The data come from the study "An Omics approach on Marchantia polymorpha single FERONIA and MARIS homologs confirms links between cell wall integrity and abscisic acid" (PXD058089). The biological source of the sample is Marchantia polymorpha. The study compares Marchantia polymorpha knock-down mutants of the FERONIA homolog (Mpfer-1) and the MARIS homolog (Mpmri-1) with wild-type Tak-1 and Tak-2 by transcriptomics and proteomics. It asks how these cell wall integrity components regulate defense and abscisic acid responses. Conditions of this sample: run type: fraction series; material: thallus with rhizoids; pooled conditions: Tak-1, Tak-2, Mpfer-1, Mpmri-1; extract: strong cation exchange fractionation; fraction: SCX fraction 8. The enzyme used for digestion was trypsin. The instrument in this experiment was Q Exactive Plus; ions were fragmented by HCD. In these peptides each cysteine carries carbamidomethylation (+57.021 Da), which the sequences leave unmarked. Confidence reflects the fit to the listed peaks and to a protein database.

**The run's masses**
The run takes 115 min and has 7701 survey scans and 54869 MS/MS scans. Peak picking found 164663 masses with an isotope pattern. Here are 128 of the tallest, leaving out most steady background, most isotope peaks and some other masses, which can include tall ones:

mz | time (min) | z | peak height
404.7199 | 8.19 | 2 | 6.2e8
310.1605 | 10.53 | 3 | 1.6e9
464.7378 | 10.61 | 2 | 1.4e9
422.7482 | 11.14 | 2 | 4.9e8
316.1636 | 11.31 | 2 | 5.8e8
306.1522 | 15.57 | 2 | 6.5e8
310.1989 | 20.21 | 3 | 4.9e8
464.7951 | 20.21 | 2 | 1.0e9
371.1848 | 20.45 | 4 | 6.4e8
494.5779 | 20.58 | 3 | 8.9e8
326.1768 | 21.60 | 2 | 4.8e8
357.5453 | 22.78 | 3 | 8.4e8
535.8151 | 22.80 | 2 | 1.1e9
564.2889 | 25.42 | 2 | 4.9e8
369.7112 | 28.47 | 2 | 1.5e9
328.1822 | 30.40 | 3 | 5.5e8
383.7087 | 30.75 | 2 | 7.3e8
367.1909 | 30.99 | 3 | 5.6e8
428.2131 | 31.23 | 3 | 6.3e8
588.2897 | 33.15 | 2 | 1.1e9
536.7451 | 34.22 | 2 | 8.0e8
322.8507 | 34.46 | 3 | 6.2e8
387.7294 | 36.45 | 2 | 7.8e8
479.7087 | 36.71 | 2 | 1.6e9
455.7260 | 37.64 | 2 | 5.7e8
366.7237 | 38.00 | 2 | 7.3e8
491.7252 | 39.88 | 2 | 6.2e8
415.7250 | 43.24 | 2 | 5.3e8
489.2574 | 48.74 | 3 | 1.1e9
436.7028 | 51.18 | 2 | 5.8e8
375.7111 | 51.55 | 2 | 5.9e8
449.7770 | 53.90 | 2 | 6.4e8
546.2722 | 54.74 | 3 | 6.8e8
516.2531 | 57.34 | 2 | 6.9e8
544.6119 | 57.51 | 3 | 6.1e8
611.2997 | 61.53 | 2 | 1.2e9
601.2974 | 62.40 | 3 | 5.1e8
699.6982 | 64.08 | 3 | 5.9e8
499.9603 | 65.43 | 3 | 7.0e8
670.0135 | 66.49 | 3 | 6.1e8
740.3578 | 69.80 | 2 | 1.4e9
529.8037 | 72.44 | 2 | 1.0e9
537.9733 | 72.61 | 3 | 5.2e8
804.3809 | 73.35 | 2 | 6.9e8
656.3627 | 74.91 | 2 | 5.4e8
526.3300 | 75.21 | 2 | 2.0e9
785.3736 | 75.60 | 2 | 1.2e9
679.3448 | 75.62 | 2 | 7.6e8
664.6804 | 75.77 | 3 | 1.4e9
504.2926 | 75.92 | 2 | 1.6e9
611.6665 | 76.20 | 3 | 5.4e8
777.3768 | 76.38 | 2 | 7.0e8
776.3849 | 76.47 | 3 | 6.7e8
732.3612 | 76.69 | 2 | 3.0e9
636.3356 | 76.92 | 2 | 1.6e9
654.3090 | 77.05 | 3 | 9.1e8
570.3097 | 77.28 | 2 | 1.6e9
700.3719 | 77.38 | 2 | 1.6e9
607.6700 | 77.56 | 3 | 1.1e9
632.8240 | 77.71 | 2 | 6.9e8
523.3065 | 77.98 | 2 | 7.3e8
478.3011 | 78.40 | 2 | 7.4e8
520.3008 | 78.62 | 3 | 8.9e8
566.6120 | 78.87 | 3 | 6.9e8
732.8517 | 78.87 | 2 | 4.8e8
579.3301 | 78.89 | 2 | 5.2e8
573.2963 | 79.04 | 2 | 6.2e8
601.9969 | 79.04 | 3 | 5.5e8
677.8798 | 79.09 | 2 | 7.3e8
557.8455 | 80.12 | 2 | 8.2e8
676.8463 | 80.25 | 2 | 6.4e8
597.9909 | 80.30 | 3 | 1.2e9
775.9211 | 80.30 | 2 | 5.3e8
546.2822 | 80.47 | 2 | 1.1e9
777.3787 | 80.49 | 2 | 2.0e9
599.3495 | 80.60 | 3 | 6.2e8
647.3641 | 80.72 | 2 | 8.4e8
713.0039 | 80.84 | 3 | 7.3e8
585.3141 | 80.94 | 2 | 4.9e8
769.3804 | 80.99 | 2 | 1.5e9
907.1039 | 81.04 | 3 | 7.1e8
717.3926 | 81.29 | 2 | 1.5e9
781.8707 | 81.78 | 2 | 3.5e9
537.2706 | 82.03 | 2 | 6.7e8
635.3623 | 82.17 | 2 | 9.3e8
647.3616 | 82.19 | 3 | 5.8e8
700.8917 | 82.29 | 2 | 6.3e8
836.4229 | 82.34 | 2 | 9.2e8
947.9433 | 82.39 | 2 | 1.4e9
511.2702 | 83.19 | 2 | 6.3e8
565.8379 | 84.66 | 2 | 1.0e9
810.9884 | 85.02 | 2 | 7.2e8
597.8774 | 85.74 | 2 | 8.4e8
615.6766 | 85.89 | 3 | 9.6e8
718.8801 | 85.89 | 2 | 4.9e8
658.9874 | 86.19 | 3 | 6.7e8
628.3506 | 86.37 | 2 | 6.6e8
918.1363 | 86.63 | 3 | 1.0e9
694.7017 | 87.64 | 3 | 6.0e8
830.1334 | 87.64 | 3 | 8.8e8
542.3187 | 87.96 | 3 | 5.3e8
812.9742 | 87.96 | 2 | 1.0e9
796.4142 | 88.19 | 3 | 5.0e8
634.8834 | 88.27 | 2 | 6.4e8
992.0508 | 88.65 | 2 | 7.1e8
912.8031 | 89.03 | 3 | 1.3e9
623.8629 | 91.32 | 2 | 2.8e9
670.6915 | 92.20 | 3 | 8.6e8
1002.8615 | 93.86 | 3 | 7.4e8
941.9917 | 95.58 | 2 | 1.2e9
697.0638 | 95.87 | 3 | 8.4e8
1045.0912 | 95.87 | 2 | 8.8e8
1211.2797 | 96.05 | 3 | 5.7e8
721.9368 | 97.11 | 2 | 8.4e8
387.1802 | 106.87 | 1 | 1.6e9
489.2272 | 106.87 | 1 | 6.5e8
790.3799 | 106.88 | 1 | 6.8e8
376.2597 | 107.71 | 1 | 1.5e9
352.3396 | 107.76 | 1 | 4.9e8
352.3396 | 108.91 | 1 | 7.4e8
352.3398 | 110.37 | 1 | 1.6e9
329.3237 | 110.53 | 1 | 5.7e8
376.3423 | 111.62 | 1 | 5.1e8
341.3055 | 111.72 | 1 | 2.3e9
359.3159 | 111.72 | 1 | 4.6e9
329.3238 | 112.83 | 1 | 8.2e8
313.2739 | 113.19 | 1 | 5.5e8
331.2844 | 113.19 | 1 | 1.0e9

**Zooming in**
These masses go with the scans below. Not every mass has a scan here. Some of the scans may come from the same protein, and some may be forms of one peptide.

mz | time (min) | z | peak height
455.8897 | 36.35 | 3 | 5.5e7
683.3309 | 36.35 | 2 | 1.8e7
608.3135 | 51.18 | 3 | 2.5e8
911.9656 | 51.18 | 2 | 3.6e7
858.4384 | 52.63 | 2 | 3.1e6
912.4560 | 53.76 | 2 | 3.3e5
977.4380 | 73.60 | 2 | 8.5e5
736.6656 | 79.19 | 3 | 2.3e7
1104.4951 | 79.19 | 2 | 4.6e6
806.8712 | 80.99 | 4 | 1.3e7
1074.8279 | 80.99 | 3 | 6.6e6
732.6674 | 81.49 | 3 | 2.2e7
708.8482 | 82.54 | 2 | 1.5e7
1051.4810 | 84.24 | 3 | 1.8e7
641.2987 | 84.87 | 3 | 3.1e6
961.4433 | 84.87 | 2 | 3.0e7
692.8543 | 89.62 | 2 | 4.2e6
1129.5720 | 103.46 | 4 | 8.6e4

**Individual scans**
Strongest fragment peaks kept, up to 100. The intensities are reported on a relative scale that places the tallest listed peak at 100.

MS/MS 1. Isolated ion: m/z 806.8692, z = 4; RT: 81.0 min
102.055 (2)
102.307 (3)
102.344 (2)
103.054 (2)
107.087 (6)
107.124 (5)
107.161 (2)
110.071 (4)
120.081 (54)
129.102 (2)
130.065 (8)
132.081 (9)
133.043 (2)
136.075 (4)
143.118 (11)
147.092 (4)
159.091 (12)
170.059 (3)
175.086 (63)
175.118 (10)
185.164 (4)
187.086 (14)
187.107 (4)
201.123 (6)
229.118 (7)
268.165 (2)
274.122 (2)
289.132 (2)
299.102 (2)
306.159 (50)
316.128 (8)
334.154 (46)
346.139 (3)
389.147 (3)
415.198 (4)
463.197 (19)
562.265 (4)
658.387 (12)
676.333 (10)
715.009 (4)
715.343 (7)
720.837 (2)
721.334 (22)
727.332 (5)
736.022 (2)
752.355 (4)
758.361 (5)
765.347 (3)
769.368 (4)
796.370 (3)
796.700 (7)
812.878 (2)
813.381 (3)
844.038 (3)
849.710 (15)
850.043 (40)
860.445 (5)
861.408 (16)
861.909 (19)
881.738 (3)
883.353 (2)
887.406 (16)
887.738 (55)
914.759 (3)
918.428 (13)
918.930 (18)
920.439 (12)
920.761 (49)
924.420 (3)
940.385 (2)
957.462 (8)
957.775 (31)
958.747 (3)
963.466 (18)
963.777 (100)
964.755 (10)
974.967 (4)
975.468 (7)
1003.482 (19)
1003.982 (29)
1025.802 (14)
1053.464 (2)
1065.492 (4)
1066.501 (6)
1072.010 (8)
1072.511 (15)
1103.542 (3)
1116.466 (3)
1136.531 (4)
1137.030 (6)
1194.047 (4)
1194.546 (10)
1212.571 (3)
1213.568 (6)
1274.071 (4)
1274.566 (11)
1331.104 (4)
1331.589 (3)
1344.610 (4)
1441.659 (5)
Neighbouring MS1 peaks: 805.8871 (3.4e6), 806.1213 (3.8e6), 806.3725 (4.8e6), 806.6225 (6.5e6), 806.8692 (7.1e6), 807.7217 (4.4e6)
Candidate peptides:
1. FWEVICDEHGINPSGEYRGDSDLQLER with an M+3 precursor, probability 0.95
Protein: Tubulin beta chain (AXG93_3818s1120, A0A176VGT6)
Fragment matches:
175.118 → y1
658.387 → y5
860.445 → y7
975.468 → y8
676.333 → y11^2
769.368 → y13^2
812.878 → y14^2
861.408 → y15^2
918.428 → y16^2
974.967 → y17^2
1003.482 → y18^2
1072.010 → y19^2
715.009 → y19^3
1136.531 → y20^2
1194.047 → y21^2
796.370 → y21^3
1274.071 → y22^2
849.710 → y22^3
887.406 → y23^3
334.154 → b2
463.197 → b3
562.265 → b4
957.462 → y8-H2O
306.159 → a2
389.147 → int. ICD
415.198 → int. WEV
102.055 → immonium E
110.071 → immonium H
120.081 → immonium F
133.043 → immonium C(cam)
136.075 → immonium Y
159.091 → immonium W
715.343 → y19^3 iso1
796.700 → y21^3 iso1
813.381 → y14^2 iso1
850.043 → y22^3 iso1
861.909 → y15^2 iso1
887.738 → y23^3 iso1
918.930 → y16^2 iso1
1003.982 → y18^2 iso1
1072.511 → y19^2 iso1
1137.030 → y20^2 iso1
1194.546 → y21^2 iso1
1274.566 → y22^2 iso1

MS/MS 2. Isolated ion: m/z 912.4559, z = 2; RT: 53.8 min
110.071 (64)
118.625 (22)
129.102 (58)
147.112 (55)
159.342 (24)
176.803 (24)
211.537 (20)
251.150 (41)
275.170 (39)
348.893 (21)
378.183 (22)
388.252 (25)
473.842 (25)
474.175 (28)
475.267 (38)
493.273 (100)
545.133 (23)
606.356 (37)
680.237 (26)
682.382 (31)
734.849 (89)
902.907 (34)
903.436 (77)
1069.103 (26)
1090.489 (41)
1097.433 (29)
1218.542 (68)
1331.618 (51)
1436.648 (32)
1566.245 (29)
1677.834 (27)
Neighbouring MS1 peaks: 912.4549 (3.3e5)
Candidate peptides:
1. EILHIQGGQCGN(deam)QIGAK, probability 0.40
2. EILHIQGGQCGNQ(deam)IGAK, probability 0.30
3. EILHIQGGQ(deam)CGNQIGAK, probability 0.20
Protein: Tubulin beta chain (AXG93_3818s1120, A0A176VGT6)
Fragment matches, assuming the first:
147.112 → y1
275.170 → y3
388.252 → y4
1090.489 → y11
1218.542 → y12
1331.618 → y13
734.849 → y14^2
493.273 → b4
606.356 → b5
1436.648 → b13
129.102 → y1-H2O
1677.834 → y16-NH3
475.267 → b4-H2O
903.436 → precursor-H2O^2
251.150 → int. LH
110.071 → immonium H

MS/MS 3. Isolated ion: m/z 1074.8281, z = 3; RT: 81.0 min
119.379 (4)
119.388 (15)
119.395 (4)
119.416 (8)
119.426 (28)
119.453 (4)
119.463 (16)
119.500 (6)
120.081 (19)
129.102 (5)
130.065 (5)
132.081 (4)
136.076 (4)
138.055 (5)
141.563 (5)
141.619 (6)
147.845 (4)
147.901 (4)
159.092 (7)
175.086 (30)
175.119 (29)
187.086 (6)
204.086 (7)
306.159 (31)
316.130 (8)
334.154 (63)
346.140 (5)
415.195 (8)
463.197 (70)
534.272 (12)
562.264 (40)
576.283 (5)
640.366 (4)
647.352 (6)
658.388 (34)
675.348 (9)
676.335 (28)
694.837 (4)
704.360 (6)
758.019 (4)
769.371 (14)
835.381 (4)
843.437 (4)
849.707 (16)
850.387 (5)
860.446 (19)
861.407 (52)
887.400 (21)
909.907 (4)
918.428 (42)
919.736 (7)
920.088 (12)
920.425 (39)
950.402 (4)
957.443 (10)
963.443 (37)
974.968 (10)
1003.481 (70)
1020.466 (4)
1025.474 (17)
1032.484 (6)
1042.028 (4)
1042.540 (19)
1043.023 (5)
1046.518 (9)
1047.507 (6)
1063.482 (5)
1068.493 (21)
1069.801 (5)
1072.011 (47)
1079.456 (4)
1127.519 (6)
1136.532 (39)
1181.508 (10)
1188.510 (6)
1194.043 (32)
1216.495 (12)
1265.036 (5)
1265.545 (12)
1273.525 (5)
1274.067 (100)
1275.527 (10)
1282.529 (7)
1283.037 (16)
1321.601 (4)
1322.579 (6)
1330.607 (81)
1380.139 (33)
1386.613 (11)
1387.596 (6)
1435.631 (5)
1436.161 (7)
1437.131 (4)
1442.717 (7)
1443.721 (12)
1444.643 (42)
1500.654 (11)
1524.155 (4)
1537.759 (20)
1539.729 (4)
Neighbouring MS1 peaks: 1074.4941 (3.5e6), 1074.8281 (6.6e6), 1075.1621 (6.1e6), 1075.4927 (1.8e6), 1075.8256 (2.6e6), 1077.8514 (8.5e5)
Candidate peptides:
1. FWEVICDEHGINPSGEYRGDSDLQLER with an M+1 precursor, probability 0.99
Protein: Tubulin beta chain (AXG93_3818s1120, A0A176VGT6)
Fragment matches:
175.119 → y1
658.388 → y5
860.446 → y7
1032.484 → y9
676.335 → y11^2
769.371 → y13^2
861.407 → y15^2
918.428 → y16^2
974.968 → y17^2
1003.481 → y18^2
1072.011 → y19^2
1136.532 → y20^2
1194.043 → y21^2
1274.067 → y22^2
1330.607 → y23^2
1380.139 → y24^2
920.425 → y24^3
1444.643 → y25^2
963.443 → y25^3
334.154 → b2
463.197 → b3
562.264 → b4
675.348 → b5
835.381 → b6
950.402 → b7
1079.456 → b8
1216.495 → b9
1273.525 → b10
1386.613 → b11
1500.654 → b12
1181.508 → b20^2
1282.529 → b22^2
909.907 → y16-NH3^2
1127.519 → y20-H2O^2
1265.545 → y22-NH3^2
1321.601 → y23-H2O^2
306.159 → a2
534.272 → a4
647.352 → a5
1188.510 → a9
1068.493 → precursor-H2O^3
316.130 → int. WE
415.195 → int. WEV
120.081 → immonium F
136.076 → immonium Y
159.092 → immonium W
1283.037 → b22^2 iso1

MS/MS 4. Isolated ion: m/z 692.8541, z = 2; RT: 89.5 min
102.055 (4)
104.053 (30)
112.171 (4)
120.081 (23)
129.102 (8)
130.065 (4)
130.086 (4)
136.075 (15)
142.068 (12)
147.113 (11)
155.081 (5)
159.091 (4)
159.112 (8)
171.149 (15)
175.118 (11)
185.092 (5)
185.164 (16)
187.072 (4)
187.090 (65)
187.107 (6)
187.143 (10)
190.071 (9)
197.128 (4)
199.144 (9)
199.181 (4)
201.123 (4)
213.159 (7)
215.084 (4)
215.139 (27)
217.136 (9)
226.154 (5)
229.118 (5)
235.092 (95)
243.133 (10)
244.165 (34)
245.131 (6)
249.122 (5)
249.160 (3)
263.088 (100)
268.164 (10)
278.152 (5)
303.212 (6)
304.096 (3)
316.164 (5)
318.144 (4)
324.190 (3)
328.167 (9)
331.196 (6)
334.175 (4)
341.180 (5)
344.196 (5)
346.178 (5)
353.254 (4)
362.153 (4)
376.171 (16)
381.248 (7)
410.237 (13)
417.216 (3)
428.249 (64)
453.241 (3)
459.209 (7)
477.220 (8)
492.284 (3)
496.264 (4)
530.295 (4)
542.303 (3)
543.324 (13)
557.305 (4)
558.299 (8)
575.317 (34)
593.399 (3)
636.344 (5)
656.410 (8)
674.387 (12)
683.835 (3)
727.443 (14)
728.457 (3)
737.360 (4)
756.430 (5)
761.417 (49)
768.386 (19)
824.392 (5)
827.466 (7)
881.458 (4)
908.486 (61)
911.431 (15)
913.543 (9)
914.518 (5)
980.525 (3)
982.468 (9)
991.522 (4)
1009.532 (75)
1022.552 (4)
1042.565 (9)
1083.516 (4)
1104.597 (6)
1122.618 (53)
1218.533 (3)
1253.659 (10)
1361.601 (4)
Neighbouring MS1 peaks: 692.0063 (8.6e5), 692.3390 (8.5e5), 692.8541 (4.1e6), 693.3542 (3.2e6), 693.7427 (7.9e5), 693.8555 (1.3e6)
Candidate peptides:
1. MMLTFSVFPSPK, probability 0.99
Protein: Tubulin beta chain (AXG93_3818s1120, A0A176VGT6)
Fragment matches:
147.113 → y1
244.165 → y2
331.196 → y3
428.249 → y4
575.317 → y5
674.387 → y6
761.417 → y7
908.486 → y8
1009.532 → y9
1122.618 → y10
1253.659 → y11
263.088 → b2
376.171 → b3
477.220 → b4
129.102 → y1-H2O
130.086 → y1-NH3
226.154 → y2-H2O
410.237 → y4-H2O
557.305 → y5-H2O
991.522 → y9-H2O
496.264 → y9-H2O^2
1104.597 → y10-H2O
459.209 → b4-H2O
235.092 → a2
159.112 → int. SV-CO
185.092 → int. PS
187.107 → int. SV
187.143 → int. LT-CO
197.128 → int. LT-H2O
215.139 → int. LT
217.136 → int. ML-CO
245.131 → int. ML
249.122 → int. TF
316.164 → int. FSV-H2O
328.167 → int. MLT-H2O
334.175 → int. FSV
344.196 → int. VFP
346.178 → int. MLT
104.053 → immonium M
120.081 → immonium F
Another precursor seems to contribute: ELVEWALPALSR [z=2] - y1 175.118, b2 243.133, y5 543.324, y6 656.410, y7 727.443, y9 1042.565

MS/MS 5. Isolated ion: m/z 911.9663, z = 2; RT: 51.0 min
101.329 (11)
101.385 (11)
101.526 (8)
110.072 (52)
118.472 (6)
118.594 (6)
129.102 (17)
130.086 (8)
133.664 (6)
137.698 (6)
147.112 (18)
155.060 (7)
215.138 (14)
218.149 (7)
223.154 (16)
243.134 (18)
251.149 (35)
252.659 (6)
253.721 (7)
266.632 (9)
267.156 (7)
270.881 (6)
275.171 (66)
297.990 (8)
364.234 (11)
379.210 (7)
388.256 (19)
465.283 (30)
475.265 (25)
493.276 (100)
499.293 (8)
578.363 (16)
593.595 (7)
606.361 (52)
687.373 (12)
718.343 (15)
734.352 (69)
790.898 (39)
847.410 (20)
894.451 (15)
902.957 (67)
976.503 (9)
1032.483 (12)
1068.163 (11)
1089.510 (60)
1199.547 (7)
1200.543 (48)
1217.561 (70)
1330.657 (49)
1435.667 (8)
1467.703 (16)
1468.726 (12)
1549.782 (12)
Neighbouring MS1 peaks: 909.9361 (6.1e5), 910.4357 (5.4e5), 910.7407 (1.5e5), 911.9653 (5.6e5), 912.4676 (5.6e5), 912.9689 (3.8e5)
Candidate peptides:
1. EILHIQGGQCGNQIGAK, probability 0.99
Protein: Tubulin beta chain (AXG93_3818s1120, A0A176VGT6)
Fragment matches:
147.112 → y1
218.149 → y2
275.171 → y3
388.256 → y4
687.373 → y7
847.410 → y8
1032.483 → y10
1089.510 → y11
1217.561 → y12
1330.657 → y13
1467.703 → y14
734.352 → y14^2
790.898 → y15^2
243.134 → b2
493.276 → b4
606.361 → b5
976.503 → b9
1435.667 → b13
718.343 → b13^2
129.102 → y1-H2O
130.086 → y1-NH3
499.293 → y5-NH3
1200.543 → y12-NH3
475.265 → b4-H2O
215.138 → a2
465.283 → a4
578.363 → a5
902.957 → precursor-H2O^2
223.154 → int. LH-CO
251.149 → int. LH
364.234 → int. ILH
379.210 → int. HIQ
110.072 → immonium H

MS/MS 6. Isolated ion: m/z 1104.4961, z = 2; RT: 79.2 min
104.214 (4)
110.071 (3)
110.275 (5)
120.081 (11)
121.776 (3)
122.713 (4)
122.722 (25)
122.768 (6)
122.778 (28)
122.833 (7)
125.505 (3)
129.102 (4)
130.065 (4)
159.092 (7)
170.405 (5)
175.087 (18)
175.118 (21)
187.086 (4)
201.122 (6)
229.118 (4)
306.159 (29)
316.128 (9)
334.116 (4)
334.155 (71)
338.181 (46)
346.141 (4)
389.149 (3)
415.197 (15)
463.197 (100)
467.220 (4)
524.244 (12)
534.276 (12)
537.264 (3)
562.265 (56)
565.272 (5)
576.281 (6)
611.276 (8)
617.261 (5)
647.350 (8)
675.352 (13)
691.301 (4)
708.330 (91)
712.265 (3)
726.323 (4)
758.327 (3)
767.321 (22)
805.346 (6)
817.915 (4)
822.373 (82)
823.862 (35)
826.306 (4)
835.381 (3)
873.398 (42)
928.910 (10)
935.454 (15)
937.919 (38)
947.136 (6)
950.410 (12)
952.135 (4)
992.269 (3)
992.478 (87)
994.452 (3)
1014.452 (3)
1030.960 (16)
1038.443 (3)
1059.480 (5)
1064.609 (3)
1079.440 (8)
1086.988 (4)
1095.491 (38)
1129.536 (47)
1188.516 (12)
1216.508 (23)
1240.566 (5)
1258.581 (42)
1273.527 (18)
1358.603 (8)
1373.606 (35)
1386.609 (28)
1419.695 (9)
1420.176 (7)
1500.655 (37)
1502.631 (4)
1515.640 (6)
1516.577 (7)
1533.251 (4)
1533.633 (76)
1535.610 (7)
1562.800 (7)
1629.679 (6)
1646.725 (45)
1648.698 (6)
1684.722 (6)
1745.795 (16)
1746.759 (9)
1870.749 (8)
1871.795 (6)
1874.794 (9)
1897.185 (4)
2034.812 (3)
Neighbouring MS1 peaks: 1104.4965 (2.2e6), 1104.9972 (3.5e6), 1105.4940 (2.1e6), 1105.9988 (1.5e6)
Candidate peptides:
1. FWEVICDEHGINPSGEYR, probability 0.99
Protein: Tubulin beta chain (AXG93_3818s1120, A0A176VGT6)
Fragment matches:
175.118 → y1
338.181 → y2
467.220 → y3
524.244 → y4
611.276 → y5
708.330 → y6
822.373 → y7
935.454 → y8
992.478 → y9
1129.536 → y10
565.272 → y10^2
1258.581 → y11
1373.606 → y12
1533.633 → y13
767.321 → y13^2
1646.725 → y14
823.862 → y14^2
1745.795 → y15
873.398 → y15^2
937.919 → y16^2
1030.960 → y17^2
334.155 → b2
463.197 → b3
562.265 → b4
675.352 → b5
835.381 → b6
950.410 → b7
1079.440 → b8
1216.508 → b9
1273.527 → b10
1386.609 → b11
1500.655 → b12
691.301 → y6-NH3
805.346 → y7-NH3
1240.566 → y11-H2O
928.910 → y16-H2O^2
306.159 → a2
647.350 → a5
1188.516 → a9
1095.491 → precursor-H2O^2
201.122 → int. EV-CO
229.118 → int. EV
316.128 → int. WE
389.149 → int. ICD
415.197 → int. WEV
110.071 → immonium H
120.081 → immonium F
159.092 → immonium W

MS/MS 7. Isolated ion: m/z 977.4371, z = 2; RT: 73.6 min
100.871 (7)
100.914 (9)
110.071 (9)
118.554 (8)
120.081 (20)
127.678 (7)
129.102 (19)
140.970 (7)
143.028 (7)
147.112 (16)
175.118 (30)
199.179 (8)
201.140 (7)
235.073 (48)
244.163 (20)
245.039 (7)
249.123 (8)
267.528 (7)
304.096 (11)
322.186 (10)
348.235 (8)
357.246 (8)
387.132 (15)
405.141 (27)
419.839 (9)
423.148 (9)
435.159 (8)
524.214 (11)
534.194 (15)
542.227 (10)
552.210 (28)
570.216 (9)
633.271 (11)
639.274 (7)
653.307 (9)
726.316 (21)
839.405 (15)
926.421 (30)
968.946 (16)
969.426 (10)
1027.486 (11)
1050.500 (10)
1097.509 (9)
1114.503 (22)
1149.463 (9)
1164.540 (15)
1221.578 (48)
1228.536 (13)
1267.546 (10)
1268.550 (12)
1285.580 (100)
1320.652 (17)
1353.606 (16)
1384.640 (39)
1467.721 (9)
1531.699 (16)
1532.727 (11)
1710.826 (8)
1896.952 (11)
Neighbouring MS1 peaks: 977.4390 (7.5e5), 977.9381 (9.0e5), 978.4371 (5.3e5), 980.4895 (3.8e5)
Candidate peptides:
1. M(ox)SSTFVGNSTSIQEM(ox)FR, probability 0.99
Protein: a variant or close relative of Tubulin beta chain (AXG93_3818s1120, A0A176VGT6)
Fragment matches:
175.118 → y1
322.186 → y2
839.405 → y6
926.421 → y7
1027.486 → y8
1114.503 → y9
1285.580 → y11
1384.640 → y12
1531.699 → y13
235.073 → b2
423.148 → b4
570.216 → b5
726.316 → b7
1228.536 → b12
1097.509 → y9-NH3
1221.578 → y11-CH4SO
1267.546 → y11-H2O
1268.550 → y11-NH3
1320.652 → y12-CH4SO
1467.721 → y13-CH4SO
304.096 → b3-H2O
405.141 → b4-H2O
552.210 → b5-H2O
1164.540 → b12-CH4SO
542.227 → a5
249.123 → int. TF
120.081 → immonium F

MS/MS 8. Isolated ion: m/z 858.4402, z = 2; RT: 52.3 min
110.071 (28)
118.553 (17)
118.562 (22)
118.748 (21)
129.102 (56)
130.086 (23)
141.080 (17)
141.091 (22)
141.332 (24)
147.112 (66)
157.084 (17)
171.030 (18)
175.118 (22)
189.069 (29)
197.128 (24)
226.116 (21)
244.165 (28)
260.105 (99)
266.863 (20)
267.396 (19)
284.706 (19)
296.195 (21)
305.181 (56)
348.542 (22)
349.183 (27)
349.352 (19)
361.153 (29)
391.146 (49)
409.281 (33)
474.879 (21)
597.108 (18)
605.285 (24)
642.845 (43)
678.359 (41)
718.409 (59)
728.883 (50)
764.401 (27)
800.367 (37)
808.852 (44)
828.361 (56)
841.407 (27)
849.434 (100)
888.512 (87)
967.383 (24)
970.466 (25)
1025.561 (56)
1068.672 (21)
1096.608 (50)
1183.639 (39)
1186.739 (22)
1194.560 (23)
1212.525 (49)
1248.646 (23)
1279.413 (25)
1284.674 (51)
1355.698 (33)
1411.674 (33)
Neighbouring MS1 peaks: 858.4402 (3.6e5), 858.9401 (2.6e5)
Candidate peptides:
1. GMATATSAHGLGTAALSAK, probability 0.99
Protein: Plastidal glycolate/glycerate translocator 1, chloroplastic (AXG93_1335s1050, A0A176W6J8)
Fragment matches:
147.112 → y1
305.181 → y3
718.409 → y8
888.512 → y10
1025.561 → y11
1096.608 → y12
1183.639 → y13
1284.674 → y14
642.845 → y14^2
678.359 → y15^2
728.883 → y16^2
764.401 → y17^2
189.069 → b2
260.105 → b3
361.153 → b4
828.361 → b9
1411.674 → b16
129.102 → y1-H2O
130.086 → y1-NH3
605.285 → b14-H2O^2
800.367 → a9
849.434 → precursor-H2O^2
110.071 → immonium H

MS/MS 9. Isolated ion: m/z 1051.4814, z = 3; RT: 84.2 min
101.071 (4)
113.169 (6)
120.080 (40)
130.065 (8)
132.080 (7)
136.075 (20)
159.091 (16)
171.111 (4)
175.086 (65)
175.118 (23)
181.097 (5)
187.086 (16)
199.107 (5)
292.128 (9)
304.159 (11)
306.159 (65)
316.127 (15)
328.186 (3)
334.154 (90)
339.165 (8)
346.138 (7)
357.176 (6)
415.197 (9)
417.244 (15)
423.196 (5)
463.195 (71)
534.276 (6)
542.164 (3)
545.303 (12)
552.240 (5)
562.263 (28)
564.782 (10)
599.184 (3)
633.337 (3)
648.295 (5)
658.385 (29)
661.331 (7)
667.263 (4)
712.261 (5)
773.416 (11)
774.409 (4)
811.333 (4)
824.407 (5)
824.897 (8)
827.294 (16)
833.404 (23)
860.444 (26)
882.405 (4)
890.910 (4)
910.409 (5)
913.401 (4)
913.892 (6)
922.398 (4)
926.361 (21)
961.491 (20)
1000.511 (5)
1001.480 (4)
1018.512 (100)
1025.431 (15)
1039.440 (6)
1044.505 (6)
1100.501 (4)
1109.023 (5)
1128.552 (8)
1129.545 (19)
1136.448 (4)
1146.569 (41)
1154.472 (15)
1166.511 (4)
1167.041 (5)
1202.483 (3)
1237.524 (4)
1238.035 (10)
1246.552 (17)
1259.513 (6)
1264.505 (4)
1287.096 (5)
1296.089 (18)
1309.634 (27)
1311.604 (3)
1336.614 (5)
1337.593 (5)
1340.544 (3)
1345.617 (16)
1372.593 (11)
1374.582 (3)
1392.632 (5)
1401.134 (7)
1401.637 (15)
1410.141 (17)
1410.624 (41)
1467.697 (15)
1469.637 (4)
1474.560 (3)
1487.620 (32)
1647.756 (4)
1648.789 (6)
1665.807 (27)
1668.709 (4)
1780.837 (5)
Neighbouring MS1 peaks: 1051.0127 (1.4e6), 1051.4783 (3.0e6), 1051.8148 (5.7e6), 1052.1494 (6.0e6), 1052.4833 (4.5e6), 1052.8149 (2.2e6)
Candidate peptides:
1. FWEVVCDEHGIDPTGTYQGTSDLQLER, probability 0.99
Protein: a variant or close relative of Tubulin beta chain (AXG93_3818s1120, A0A176VGT6)
Fragment matches:
175.118 → y1
304.159 → y2
417.244 → y3
545.303 → y4
658.385 → y5
773.416 → y6
860.444 → y7
961.491 → y8
1018.512 → y9
1146.569 → y10
1309.634 → y11
1467.697 → y13
1665.807 → y15
833.404 → y15^2
1780.837 → y16
890.910 → y16^2
1044.505 → y19^2
1109.023 → y20^2
1246.552 → y22^2
1296.089 → y23^2
1345.617 → y24^2
1410.141 → y25^2
334.154 → b2
463.195 → b3
562.263 → b4
661.331 → b5
1202.483 → b9
1259.513 → b10
1372.593 → b11
1487.620 → b12
922.398 → b16^2
1000.511 → y9-H2O
1001.480 → y9-NH3
1128.552 → y10-H2O
1129.545 → y10-NH3
564.782 → y10-H2O^2
1648.789 → y15-NH3
824.897 → y15-NH3^2
882.405 → y16-NH3^2
1100.501 → y20-NH3^2
1238.035 → y22-NH3^2
1336.614 → y24-H2O^2
1401.134 → y25-H2O^2
1401.637 → y25-NH3^2
306.159 → a2
633.337 → a5
171.111 → int. GI
181.097 → int. PT-H2O
199.107 → int. PT
292.128 → int. YQ
316.127 → int. WE
328.186 → int. EVV
357.176 → int. DLQ
415.197 → int. WEV
423.196 → int. HGID
542.164 → int. CDEH
648.295 → int. PTGTYQ
101.071 → immonium Q
120.080 → immonium F
136.075 → immonium Y
159.091 → immonium W

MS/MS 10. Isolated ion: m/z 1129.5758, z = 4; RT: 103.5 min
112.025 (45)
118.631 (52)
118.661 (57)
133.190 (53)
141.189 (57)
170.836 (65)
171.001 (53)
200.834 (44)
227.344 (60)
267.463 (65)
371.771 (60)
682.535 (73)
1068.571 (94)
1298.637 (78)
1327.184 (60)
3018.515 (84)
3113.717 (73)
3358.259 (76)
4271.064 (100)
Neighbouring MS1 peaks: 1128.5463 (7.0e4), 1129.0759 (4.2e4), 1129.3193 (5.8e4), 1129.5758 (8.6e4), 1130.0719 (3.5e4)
Candidate peptides: not identified

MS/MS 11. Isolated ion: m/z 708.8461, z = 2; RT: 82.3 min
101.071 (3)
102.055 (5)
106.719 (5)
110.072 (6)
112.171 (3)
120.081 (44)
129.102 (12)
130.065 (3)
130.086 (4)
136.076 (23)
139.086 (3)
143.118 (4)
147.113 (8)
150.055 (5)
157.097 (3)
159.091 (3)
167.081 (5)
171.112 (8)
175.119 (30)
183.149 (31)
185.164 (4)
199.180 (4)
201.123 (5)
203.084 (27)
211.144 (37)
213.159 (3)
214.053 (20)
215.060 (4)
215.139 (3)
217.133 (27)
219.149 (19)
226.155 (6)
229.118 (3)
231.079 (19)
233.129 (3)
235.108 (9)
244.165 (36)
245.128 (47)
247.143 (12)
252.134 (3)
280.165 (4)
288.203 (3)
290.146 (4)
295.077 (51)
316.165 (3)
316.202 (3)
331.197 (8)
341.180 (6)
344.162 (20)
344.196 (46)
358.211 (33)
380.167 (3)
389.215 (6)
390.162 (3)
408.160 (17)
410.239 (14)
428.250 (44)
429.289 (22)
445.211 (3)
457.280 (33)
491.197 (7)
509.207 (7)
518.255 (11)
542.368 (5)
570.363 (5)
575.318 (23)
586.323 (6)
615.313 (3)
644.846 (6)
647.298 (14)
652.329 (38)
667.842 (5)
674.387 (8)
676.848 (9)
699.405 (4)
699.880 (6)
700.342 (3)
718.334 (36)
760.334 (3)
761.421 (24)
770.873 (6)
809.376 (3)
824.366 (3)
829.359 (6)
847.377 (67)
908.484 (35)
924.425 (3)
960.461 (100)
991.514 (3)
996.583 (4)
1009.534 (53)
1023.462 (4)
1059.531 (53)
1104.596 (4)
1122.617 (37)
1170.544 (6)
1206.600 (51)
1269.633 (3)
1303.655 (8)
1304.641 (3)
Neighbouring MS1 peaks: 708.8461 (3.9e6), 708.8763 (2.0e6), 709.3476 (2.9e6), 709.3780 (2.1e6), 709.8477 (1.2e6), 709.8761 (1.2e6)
Compared with scan 4, this peptide measures about 31.98 Da heavier. Shared peaks include scan 4's y3, y4, y5, y6, y7, y8, y9 and y10. Moved by the same mass: scan 4's b2 to 295.077, b3 to 408.160, b4 to 509.207.
Candidate peptides:
1. M(ox)M(ox)LTFSVFPSPK, probability 0.99
Protein: Tubulin beta chain (AXG93_3818s1120, A0A176VGT6)
Fragment matches:
147.113 → y1
244.165 → y2
331.197 → y3
428.250 → y4
575.318 → y5
674.387 → y6
761.421 → y7
908.484 → y8
1009.534 → y9
1122.617 → y10
295.077 → b2
408.160 → b3
509.207 → b4
129.102 → y1-H2O
130.086 → y1-NH3
226.155 → y2-H2O
410.239 → y4-H2O
991.514 → y9-H2O
231.079 → b2-CH4SO
344.162 → b3-CH4SO
445.211 → b4-CH4SO
491.197 → b4-H2O
824.366 → b7-H2O
380.167 → a3
676.848 → precursor-CH4SO^2
344.196 → int. VFP
120.081 → immonium F
Another precursor seems to contribute: LPFVIEAEEVDR [z=2] - y1 175.119, b2 211.144, y2 290.146, b3 358.211, y3 389.215, b4 457.280, y4 518.255, b5 570.363, y5 647.298, b6 699.405, y6 718.334, y7 847.377, y8 960.461, y9 1059.531, y10 1206.600, y11 1303.655

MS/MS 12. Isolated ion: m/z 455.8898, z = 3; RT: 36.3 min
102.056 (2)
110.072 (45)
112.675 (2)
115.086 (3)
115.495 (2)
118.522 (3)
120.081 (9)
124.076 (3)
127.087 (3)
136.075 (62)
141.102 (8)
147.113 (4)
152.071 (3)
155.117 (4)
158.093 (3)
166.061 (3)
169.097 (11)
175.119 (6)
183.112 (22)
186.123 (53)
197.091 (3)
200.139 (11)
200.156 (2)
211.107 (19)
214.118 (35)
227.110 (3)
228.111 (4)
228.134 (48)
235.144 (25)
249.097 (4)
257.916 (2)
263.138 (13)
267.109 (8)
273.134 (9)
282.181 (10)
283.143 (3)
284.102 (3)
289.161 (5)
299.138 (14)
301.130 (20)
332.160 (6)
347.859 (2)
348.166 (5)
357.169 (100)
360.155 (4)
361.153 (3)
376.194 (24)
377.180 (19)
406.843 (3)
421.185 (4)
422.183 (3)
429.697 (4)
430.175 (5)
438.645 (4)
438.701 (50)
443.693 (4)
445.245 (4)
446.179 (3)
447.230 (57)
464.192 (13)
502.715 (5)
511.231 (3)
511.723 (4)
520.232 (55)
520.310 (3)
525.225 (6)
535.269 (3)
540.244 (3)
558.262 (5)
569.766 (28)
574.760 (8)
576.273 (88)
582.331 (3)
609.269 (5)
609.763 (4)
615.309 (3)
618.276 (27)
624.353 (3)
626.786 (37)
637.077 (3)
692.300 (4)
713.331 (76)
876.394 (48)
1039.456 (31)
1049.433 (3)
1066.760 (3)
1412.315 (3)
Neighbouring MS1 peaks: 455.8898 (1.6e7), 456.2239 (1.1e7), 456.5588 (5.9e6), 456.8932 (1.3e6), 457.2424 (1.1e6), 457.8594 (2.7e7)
Candidate peptides:
1. INVYYHEASGGR, probability 0.99
Protein: Tubulin beta chain (AXG93_3818s1120, A0A176VGT6)
Fragment matches:
175.119 → y1
289.161 → y3
376.194 → y4
447.230 → y5
576.273 → y6
713.331 → y7
357.169 → y7^2
876.394 → y8
438.701 → y8^2
1039.456 → y9
520.232 → y9^2
569.766 → y10^2
626.786 → y11^2
228.134 → b2
158.093 → y1-NH3
558.262 → y6-H2O
348.166 → y7-H2O^2
429.697 → y8-H2O^2
511.231 → y9-H2O^2
511.723 → y9-NH3^2
618.276 → y11-NH3^2
211.107 → b2-NH3
200.139 → a2
186.123 → int. NV-CO
214.118 → int. NV
235.144 → int. VY-CO
249.097 → int. HE-H2O
263.138 → int. VY
267.109 → int. HE
273.134 → int. YH-CO
301.130 → int. YH
377.180 → int. NVY
430.175 → int. YHE
464.192 → int. YYH
540.244 → int. NVYY
102.056 → immonium E
110.072 → immonium H
136.075 → immonium Y

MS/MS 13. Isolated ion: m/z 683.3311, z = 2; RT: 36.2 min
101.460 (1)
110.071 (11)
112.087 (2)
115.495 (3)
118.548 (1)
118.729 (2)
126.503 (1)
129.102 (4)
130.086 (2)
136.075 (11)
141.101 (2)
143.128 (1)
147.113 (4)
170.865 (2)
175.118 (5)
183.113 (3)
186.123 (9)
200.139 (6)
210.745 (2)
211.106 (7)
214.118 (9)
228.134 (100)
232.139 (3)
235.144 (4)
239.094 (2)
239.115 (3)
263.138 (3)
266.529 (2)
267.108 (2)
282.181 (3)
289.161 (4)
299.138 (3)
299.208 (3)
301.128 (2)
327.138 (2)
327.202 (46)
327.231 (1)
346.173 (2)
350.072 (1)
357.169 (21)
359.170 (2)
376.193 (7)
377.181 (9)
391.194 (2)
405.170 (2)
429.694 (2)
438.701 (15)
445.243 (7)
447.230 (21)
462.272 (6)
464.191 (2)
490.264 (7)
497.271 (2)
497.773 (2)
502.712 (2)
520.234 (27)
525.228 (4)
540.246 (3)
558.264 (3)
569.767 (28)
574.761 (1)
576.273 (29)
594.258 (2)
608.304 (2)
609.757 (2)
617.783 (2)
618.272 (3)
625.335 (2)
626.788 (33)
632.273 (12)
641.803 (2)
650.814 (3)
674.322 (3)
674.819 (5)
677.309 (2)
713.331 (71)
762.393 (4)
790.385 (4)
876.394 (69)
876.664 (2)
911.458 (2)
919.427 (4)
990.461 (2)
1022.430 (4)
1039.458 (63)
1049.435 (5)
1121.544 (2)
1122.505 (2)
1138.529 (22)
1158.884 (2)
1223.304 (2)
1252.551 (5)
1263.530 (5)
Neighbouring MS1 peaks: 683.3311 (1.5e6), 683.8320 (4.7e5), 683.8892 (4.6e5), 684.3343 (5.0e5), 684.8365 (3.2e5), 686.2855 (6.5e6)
Same neutral mass as scan 12, in a different charge state and at about the same time. The peaks in common include that scan's y7, y7^2, y8, y8^2, y9, y9^2, y10^2 and y11^2.
Candidate peptides:
1. INVYYHEASGGR, probability 0.99
Protein: Tubulin beta chain (AXG93_3818s1120, A0A176VGT6)
Fragment matches:
175.118 → y1
232.139 → y2
289.161 → y3
376.193 → y4
447.230 → y5
576.273 → y6
713.331 → y7
357.169 → y7^2
876.394 → y8
438.701 → y8^2
1039.458 → y9
520.234 → y9^2
1138.529 → y10
569.767 → y10^2
626.788 → y11^2
228.134 → b2
327.202 → b3
490.264 → b4
790.385 → b6
919.427 → b7
990.461 → b8
359.170 → y4-NH3
558.264 → y6-H2O
429.694 → y8-H2O^2
1022.430 → y9-NH3
617.783 → y11-H2O^2
618.272 → y11-NH3^2
211.106 → b2-NH3
200.139 → a2
299.208 → a3
462.272 → a4
762.393 → a6
674.322 → precursor-H2O^2
674.819 → precursor-NH3^2
186.123 → int. NV-CO
214.118 → int. NV
235.144 → int. VY-CO
239.115 → int. HE-CO
263.138 → int. VY
267.108 → int. HE
301.128 → int. YH
377.181 → int. NVY
464.191 → int. YYH
540.246 → int. NVYY
110.071 → immonium H
112.087 → immonium R-NH3
136.075 → immonium Y

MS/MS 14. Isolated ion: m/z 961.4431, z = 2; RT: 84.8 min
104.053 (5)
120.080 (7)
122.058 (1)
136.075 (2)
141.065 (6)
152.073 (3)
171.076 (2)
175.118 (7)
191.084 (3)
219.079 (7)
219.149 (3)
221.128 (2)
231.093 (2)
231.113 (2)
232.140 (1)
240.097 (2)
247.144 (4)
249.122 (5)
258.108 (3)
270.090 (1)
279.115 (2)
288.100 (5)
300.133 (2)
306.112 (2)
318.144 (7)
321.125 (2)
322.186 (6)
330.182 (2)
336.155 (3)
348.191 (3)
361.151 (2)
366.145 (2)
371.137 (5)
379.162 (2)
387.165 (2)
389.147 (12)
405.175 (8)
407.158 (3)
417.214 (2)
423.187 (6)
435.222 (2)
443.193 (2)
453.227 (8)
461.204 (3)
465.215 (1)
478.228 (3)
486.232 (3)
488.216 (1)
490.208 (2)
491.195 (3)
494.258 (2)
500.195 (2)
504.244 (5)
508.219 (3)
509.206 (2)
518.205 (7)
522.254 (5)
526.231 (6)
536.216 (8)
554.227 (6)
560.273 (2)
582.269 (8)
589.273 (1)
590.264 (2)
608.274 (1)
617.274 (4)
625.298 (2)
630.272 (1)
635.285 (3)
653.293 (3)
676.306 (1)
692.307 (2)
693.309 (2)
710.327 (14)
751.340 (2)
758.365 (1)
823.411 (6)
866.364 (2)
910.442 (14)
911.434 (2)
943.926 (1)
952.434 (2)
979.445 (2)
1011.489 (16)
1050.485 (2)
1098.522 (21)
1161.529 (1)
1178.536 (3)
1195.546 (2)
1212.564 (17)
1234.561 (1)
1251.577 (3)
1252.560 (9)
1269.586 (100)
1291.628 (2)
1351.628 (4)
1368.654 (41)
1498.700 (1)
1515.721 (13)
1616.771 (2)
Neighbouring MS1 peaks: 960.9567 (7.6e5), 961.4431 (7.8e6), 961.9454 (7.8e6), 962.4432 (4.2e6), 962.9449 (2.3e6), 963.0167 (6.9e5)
Candidate peptides:
1. MSSTFVGNSTSIQEMFR, probability 0.99
Protein: a variant or close relative of Tubulin beta chain (AXG93_3818s1120, A0A176VGT6)
Fragment matches:
175.118 → y1
322.186 → y2
453.227 → y3
582.269 → y4
823.411 → y6
910.442 → y7
1011.489 → y8
1098.522 → y9
1269.586 → y11
1368.654 → y12
1515.721 → y13
758.365 → y13^2
1616.771 → y14
219.079 → b2
306.112 → b3
407.158 → b4
554.227 → b5
653.293 → b6
1212.564 → b12
1251.577 → y11-H2O
1252.560 → y11-NH3
1351.628 → y12-NH3
1498.700 → y13-NH3
288.100 → b3-H2O
389.147 → b4-H2O
536.216 → b5-H2O
635.285 → b6-H2O
692.307 → b7-H2O
191.084 → a2
379.162 → a4
526.231 → a5
625.298 → a6
952.434 → precursor-H2O^2
219.149 → int. FV-CO
221.128 → int. TF-CO
231.113 → int. TF-H2O
240.097 → int. QE-H2O
247.144 → int. FV
249.122 → int. TF
258.108 → int. QE
279.115 → int. MF
318.144 → int. STF-H2O
330.182 → int. TFV-H2O
336.155 → int. STF
348.191 → int. TFV
423.187 → int. SSTF
435.222 → int. STFV
104.053 → immonium M
120.080 → immonium F

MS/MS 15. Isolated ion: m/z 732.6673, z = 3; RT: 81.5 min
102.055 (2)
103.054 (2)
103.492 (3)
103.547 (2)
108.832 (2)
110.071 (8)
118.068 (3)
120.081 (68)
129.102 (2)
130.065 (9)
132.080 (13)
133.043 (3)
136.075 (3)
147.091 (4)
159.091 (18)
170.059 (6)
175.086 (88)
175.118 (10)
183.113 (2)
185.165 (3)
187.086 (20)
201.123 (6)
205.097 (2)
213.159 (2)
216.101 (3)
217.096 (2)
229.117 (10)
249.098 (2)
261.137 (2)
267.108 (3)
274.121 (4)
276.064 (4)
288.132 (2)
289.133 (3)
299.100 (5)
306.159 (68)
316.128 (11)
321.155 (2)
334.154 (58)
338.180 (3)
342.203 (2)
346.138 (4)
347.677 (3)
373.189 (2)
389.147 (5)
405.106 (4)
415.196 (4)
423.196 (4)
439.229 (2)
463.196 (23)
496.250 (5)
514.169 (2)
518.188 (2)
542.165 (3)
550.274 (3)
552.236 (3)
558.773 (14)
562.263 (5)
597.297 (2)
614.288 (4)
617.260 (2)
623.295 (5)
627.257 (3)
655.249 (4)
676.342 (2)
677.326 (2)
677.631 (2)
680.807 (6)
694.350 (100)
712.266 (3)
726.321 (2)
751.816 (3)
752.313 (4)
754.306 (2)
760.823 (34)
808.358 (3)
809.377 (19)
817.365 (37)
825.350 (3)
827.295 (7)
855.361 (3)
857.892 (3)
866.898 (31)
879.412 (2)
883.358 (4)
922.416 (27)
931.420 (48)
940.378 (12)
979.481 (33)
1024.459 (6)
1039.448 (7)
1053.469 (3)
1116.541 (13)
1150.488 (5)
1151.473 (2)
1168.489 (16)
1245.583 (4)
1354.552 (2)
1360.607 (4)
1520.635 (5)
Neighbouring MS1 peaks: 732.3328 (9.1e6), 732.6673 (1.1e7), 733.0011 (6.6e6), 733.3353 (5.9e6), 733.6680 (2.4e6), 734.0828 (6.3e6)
Candidate peptides:
1. FWEVICDEHGIDPTGTYR with an M+1 precursor, probability 0.99
Protein: a variant or close relative of Tubulin beta chain (AXG93_3818s1120, A0A176VGT6)
Fragment matches:
175.118 → y1
338.180 → y2
439.229 → y3
496.250 → y4
597.297 → y5
694.350 → y6
347.677 → y6^2
809.377 → y7
979.481 → y9
1116.541 → y10
558.773 → y10^2
1245.583 → y11
623.295 → y11^2
1360.607 → y12
680.807 → y12^2
1520.635 → y13
760.823 → y13^2
817.365 → y14^2
866.898 → y15^2
931.420 → y16^2
1024.459 → y17^2
334.154 → b2
463.196 → b3
562.263 → b4
321.155 → y2-NH3
676.342 → y6-H2O
677.326 → y6-NH3
614.288 → y11-H2O^2
751.816 → y13-H2O^2
752.313 → y13-NH3^2
808.358 → y14-H2O^2
857.892 → y15-H2O^2
922.416 → y16-H2O^2
306.159 → a2
726.321 → precursor-H2O^3
185.165 → int. VI-CO
201.123 → int. EV-CO
213.159 → int. VI
229.117 → int. EV
249.098 → int. EH-H2O
267.108 → int. EH
274.121 → int. IC
276.064 → int. CD
288.132 → int. WE-CO
316.128 → int. WE
342.203 → int. EVI
373.189 → int. VIC
389.147 → int. ICD
405.106 → int. CDE
415.196 → int. WEV
423.196 → int. HGID
518.188 → int. ICDE
542.165 → int. CDEH
102.055 → immonium E
110.071 → immonium H
120.081 → immonium F
133.043 → immonium C(cam)
136.075 → immonium Y
159.091 → immonium W

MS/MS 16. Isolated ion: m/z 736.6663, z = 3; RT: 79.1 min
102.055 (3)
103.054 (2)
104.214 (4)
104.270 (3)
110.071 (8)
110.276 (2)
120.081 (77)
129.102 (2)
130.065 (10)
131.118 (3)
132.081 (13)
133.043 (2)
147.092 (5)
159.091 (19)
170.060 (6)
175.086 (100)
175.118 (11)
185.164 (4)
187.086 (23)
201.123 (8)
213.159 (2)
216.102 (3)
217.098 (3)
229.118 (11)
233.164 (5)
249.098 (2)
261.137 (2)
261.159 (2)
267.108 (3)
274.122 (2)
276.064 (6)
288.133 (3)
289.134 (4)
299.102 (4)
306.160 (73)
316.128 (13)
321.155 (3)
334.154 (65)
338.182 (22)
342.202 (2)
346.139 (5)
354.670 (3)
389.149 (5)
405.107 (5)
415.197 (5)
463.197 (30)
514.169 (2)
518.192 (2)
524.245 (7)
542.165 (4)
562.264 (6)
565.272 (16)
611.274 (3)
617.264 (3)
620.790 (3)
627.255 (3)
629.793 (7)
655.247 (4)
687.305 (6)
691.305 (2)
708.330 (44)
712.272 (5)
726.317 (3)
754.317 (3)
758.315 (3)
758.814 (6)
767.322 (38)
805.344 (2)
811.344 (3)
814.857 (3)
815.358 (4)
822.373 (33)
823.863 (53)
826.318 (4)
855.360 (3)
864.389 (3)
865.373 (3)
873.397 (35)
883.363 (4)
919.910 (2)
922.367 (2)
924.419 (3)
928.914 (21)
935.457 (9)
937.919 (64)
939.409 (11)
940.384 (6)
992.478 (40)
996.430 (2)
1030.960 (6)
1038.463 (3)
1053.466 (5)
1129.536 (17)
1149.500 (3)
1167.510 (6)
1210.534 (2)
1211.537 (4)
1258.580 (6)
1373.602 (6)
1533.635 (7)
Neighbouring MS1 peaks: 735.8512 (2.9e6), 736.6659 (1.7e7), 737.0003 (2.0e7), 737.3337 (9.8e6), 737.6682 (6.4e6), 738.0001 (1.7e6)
Same neutral mass as scan 6, in a different charge state and at about the same time. The peaks in common include scan 6's y11, y12, y13, y13^2, y14^2, y15^2, y16^2 and y17^2.
Candidate peptides:
1. FWEVICDEHGINPSGEYR, probability 0.99
Protein: Tubulin beta chain (AXG93_3818s1120, A0A176VGT6)
Fragment matches:
175.118 → y1
338.182 → y2
524.245 → y4
611.274 → y5
708.330 → y6
354.670 → y6^2
822.373 → y7
935.457 → y8
992.478 → y9
1129.536 → y10
565.272 → y10^2
1258.580 → y11
629.793 → y11^2
1373.602 → y12
687.305 → y12^2
1533.635 → y13
767.322 → y13^2
823.863 → y14^2
873.397 → y15^2
937.919 → y16^2
1030.960 → y17^2
334.154 → b2
463.197 → b3
562.264 → b4
321.155 → y2-NH3
691.305 → y6-NH3
805.344 → y7-NH3
620.790 → y11-H2O^2
758.315 → y13-H2O^2
758.814 → y13-NH3^2
814.857 → y14-H2O^2
815.358 → y14-NH3^2
864.389 → y15-H2O^2
928.914 → y16-H2O^2
306.160 → a2
185.164 → int. VI-CO
201.123 → int. EV-CO
213.159 → int. VI
229.118 → int. EV
249.098 → int. EH-H2O
267.108 → int. EH
274.122 → int. IC
276.064 → int. CD
288.133 → int. WE-CO
316.128 → int. WE
342.202 → int. EVI
389.149 → int. ICD
405.107 → int. CDE
415.197 → int. WEV
518.192 → int. ICDE
542.165 → int. CDEH
102.055 → immonium E
110.071 → immonium H
120.081 → immonium F
133.043 → immonium C(cam)
159.091 → immonium W

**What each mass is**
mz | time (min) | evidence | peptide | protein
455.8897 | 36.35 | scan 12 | INVYYHEASGGR | Tubulin beta chain (A0A176VGT6)
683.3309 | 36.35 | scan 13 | INVYYHEASGGR | Tubulin beta chain (A0A176VGT6)
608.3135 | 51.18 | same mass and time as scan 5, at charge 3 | EILHIQGGQCGNQIGAK | Tubulin beta chain (A0A176VGT6)
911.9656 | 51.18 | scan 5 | EILHIQGGQCGNQIGAK | Tubulin beta chain (A0A176VGT6)
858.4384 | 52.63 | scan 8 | GMATATSAHGLGTAALSAK | Plastidal glycolate/glycerate translocator 1, chloroplastic (A0A176W6J8)
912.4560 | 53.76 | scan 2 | EILHIQGGQCGN(deam)QIGAK (site uncertain) | Tubulin beta chain (A0A176VGT6)
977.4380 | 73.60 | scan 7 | M(ox)SSTFVGNSTSIQEM(ox)FR | a variant or close relative of Tubulin beta chain (A0A176VGT6)
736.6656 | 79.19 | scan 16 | FWEVICDEHGINPSGEYR | Tubulin beta chain (A0A176VGT6)
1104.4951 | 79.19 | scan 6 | FWEVICDEHGINPSGEYR | Tubulin beta chain (A0A176VGT6)
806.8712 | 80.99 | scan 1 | FWEVICDEHGINPSGEYRGDSDLQLER with an M+3 precursor | Tubulin beta chain (A0A176VGT6)
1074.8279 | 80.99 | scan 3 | FWEVICDEHGINPSGEYRGDSDLQLER with an M+1 precursor | Tubulin beta chain (A0A176VGT6)
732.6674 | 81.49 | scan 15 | FWEVICDEHGIDPTGTYR with an M+1 precursor | a variant or close relative of Tubulin beta chain (A0A176VGT6)
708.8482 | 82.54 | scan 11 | M(ox)M(ox)LTFSVFPSPK | Tubulin beta chain (A0A176VGT6)
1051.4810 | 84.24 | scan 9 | FWEVVCDEHGIDPTGTYQGTSDLQLER | a variant or close relative of Tubulin beta chain (A0A176VGT6)
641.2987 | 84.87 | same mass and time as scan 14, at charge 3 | MSSTFVGNSTSIQEMFR | a variant or close relative of Tubulin beta chain (A0A176VGT6)
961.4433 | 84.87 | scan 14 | MSSTFVGNSTSIQEMFR | a variant or close relative of Tubulin beta chain (A0A176VGT6)
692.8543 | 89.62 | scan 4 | MMLTFSVFPSPK | Tubulin beta chain (A0A176VGT6)
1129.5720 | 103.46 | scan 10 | unknown | -

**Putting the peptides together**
- Scans 1, 2, 3, 4, 5, 6, 7, 9, 11, 12, 13, 14, 15 and 16: 8 peptides of Tubulin beta chain (AXG93_3818s1120, A0A176VGT6) or of its close relatives.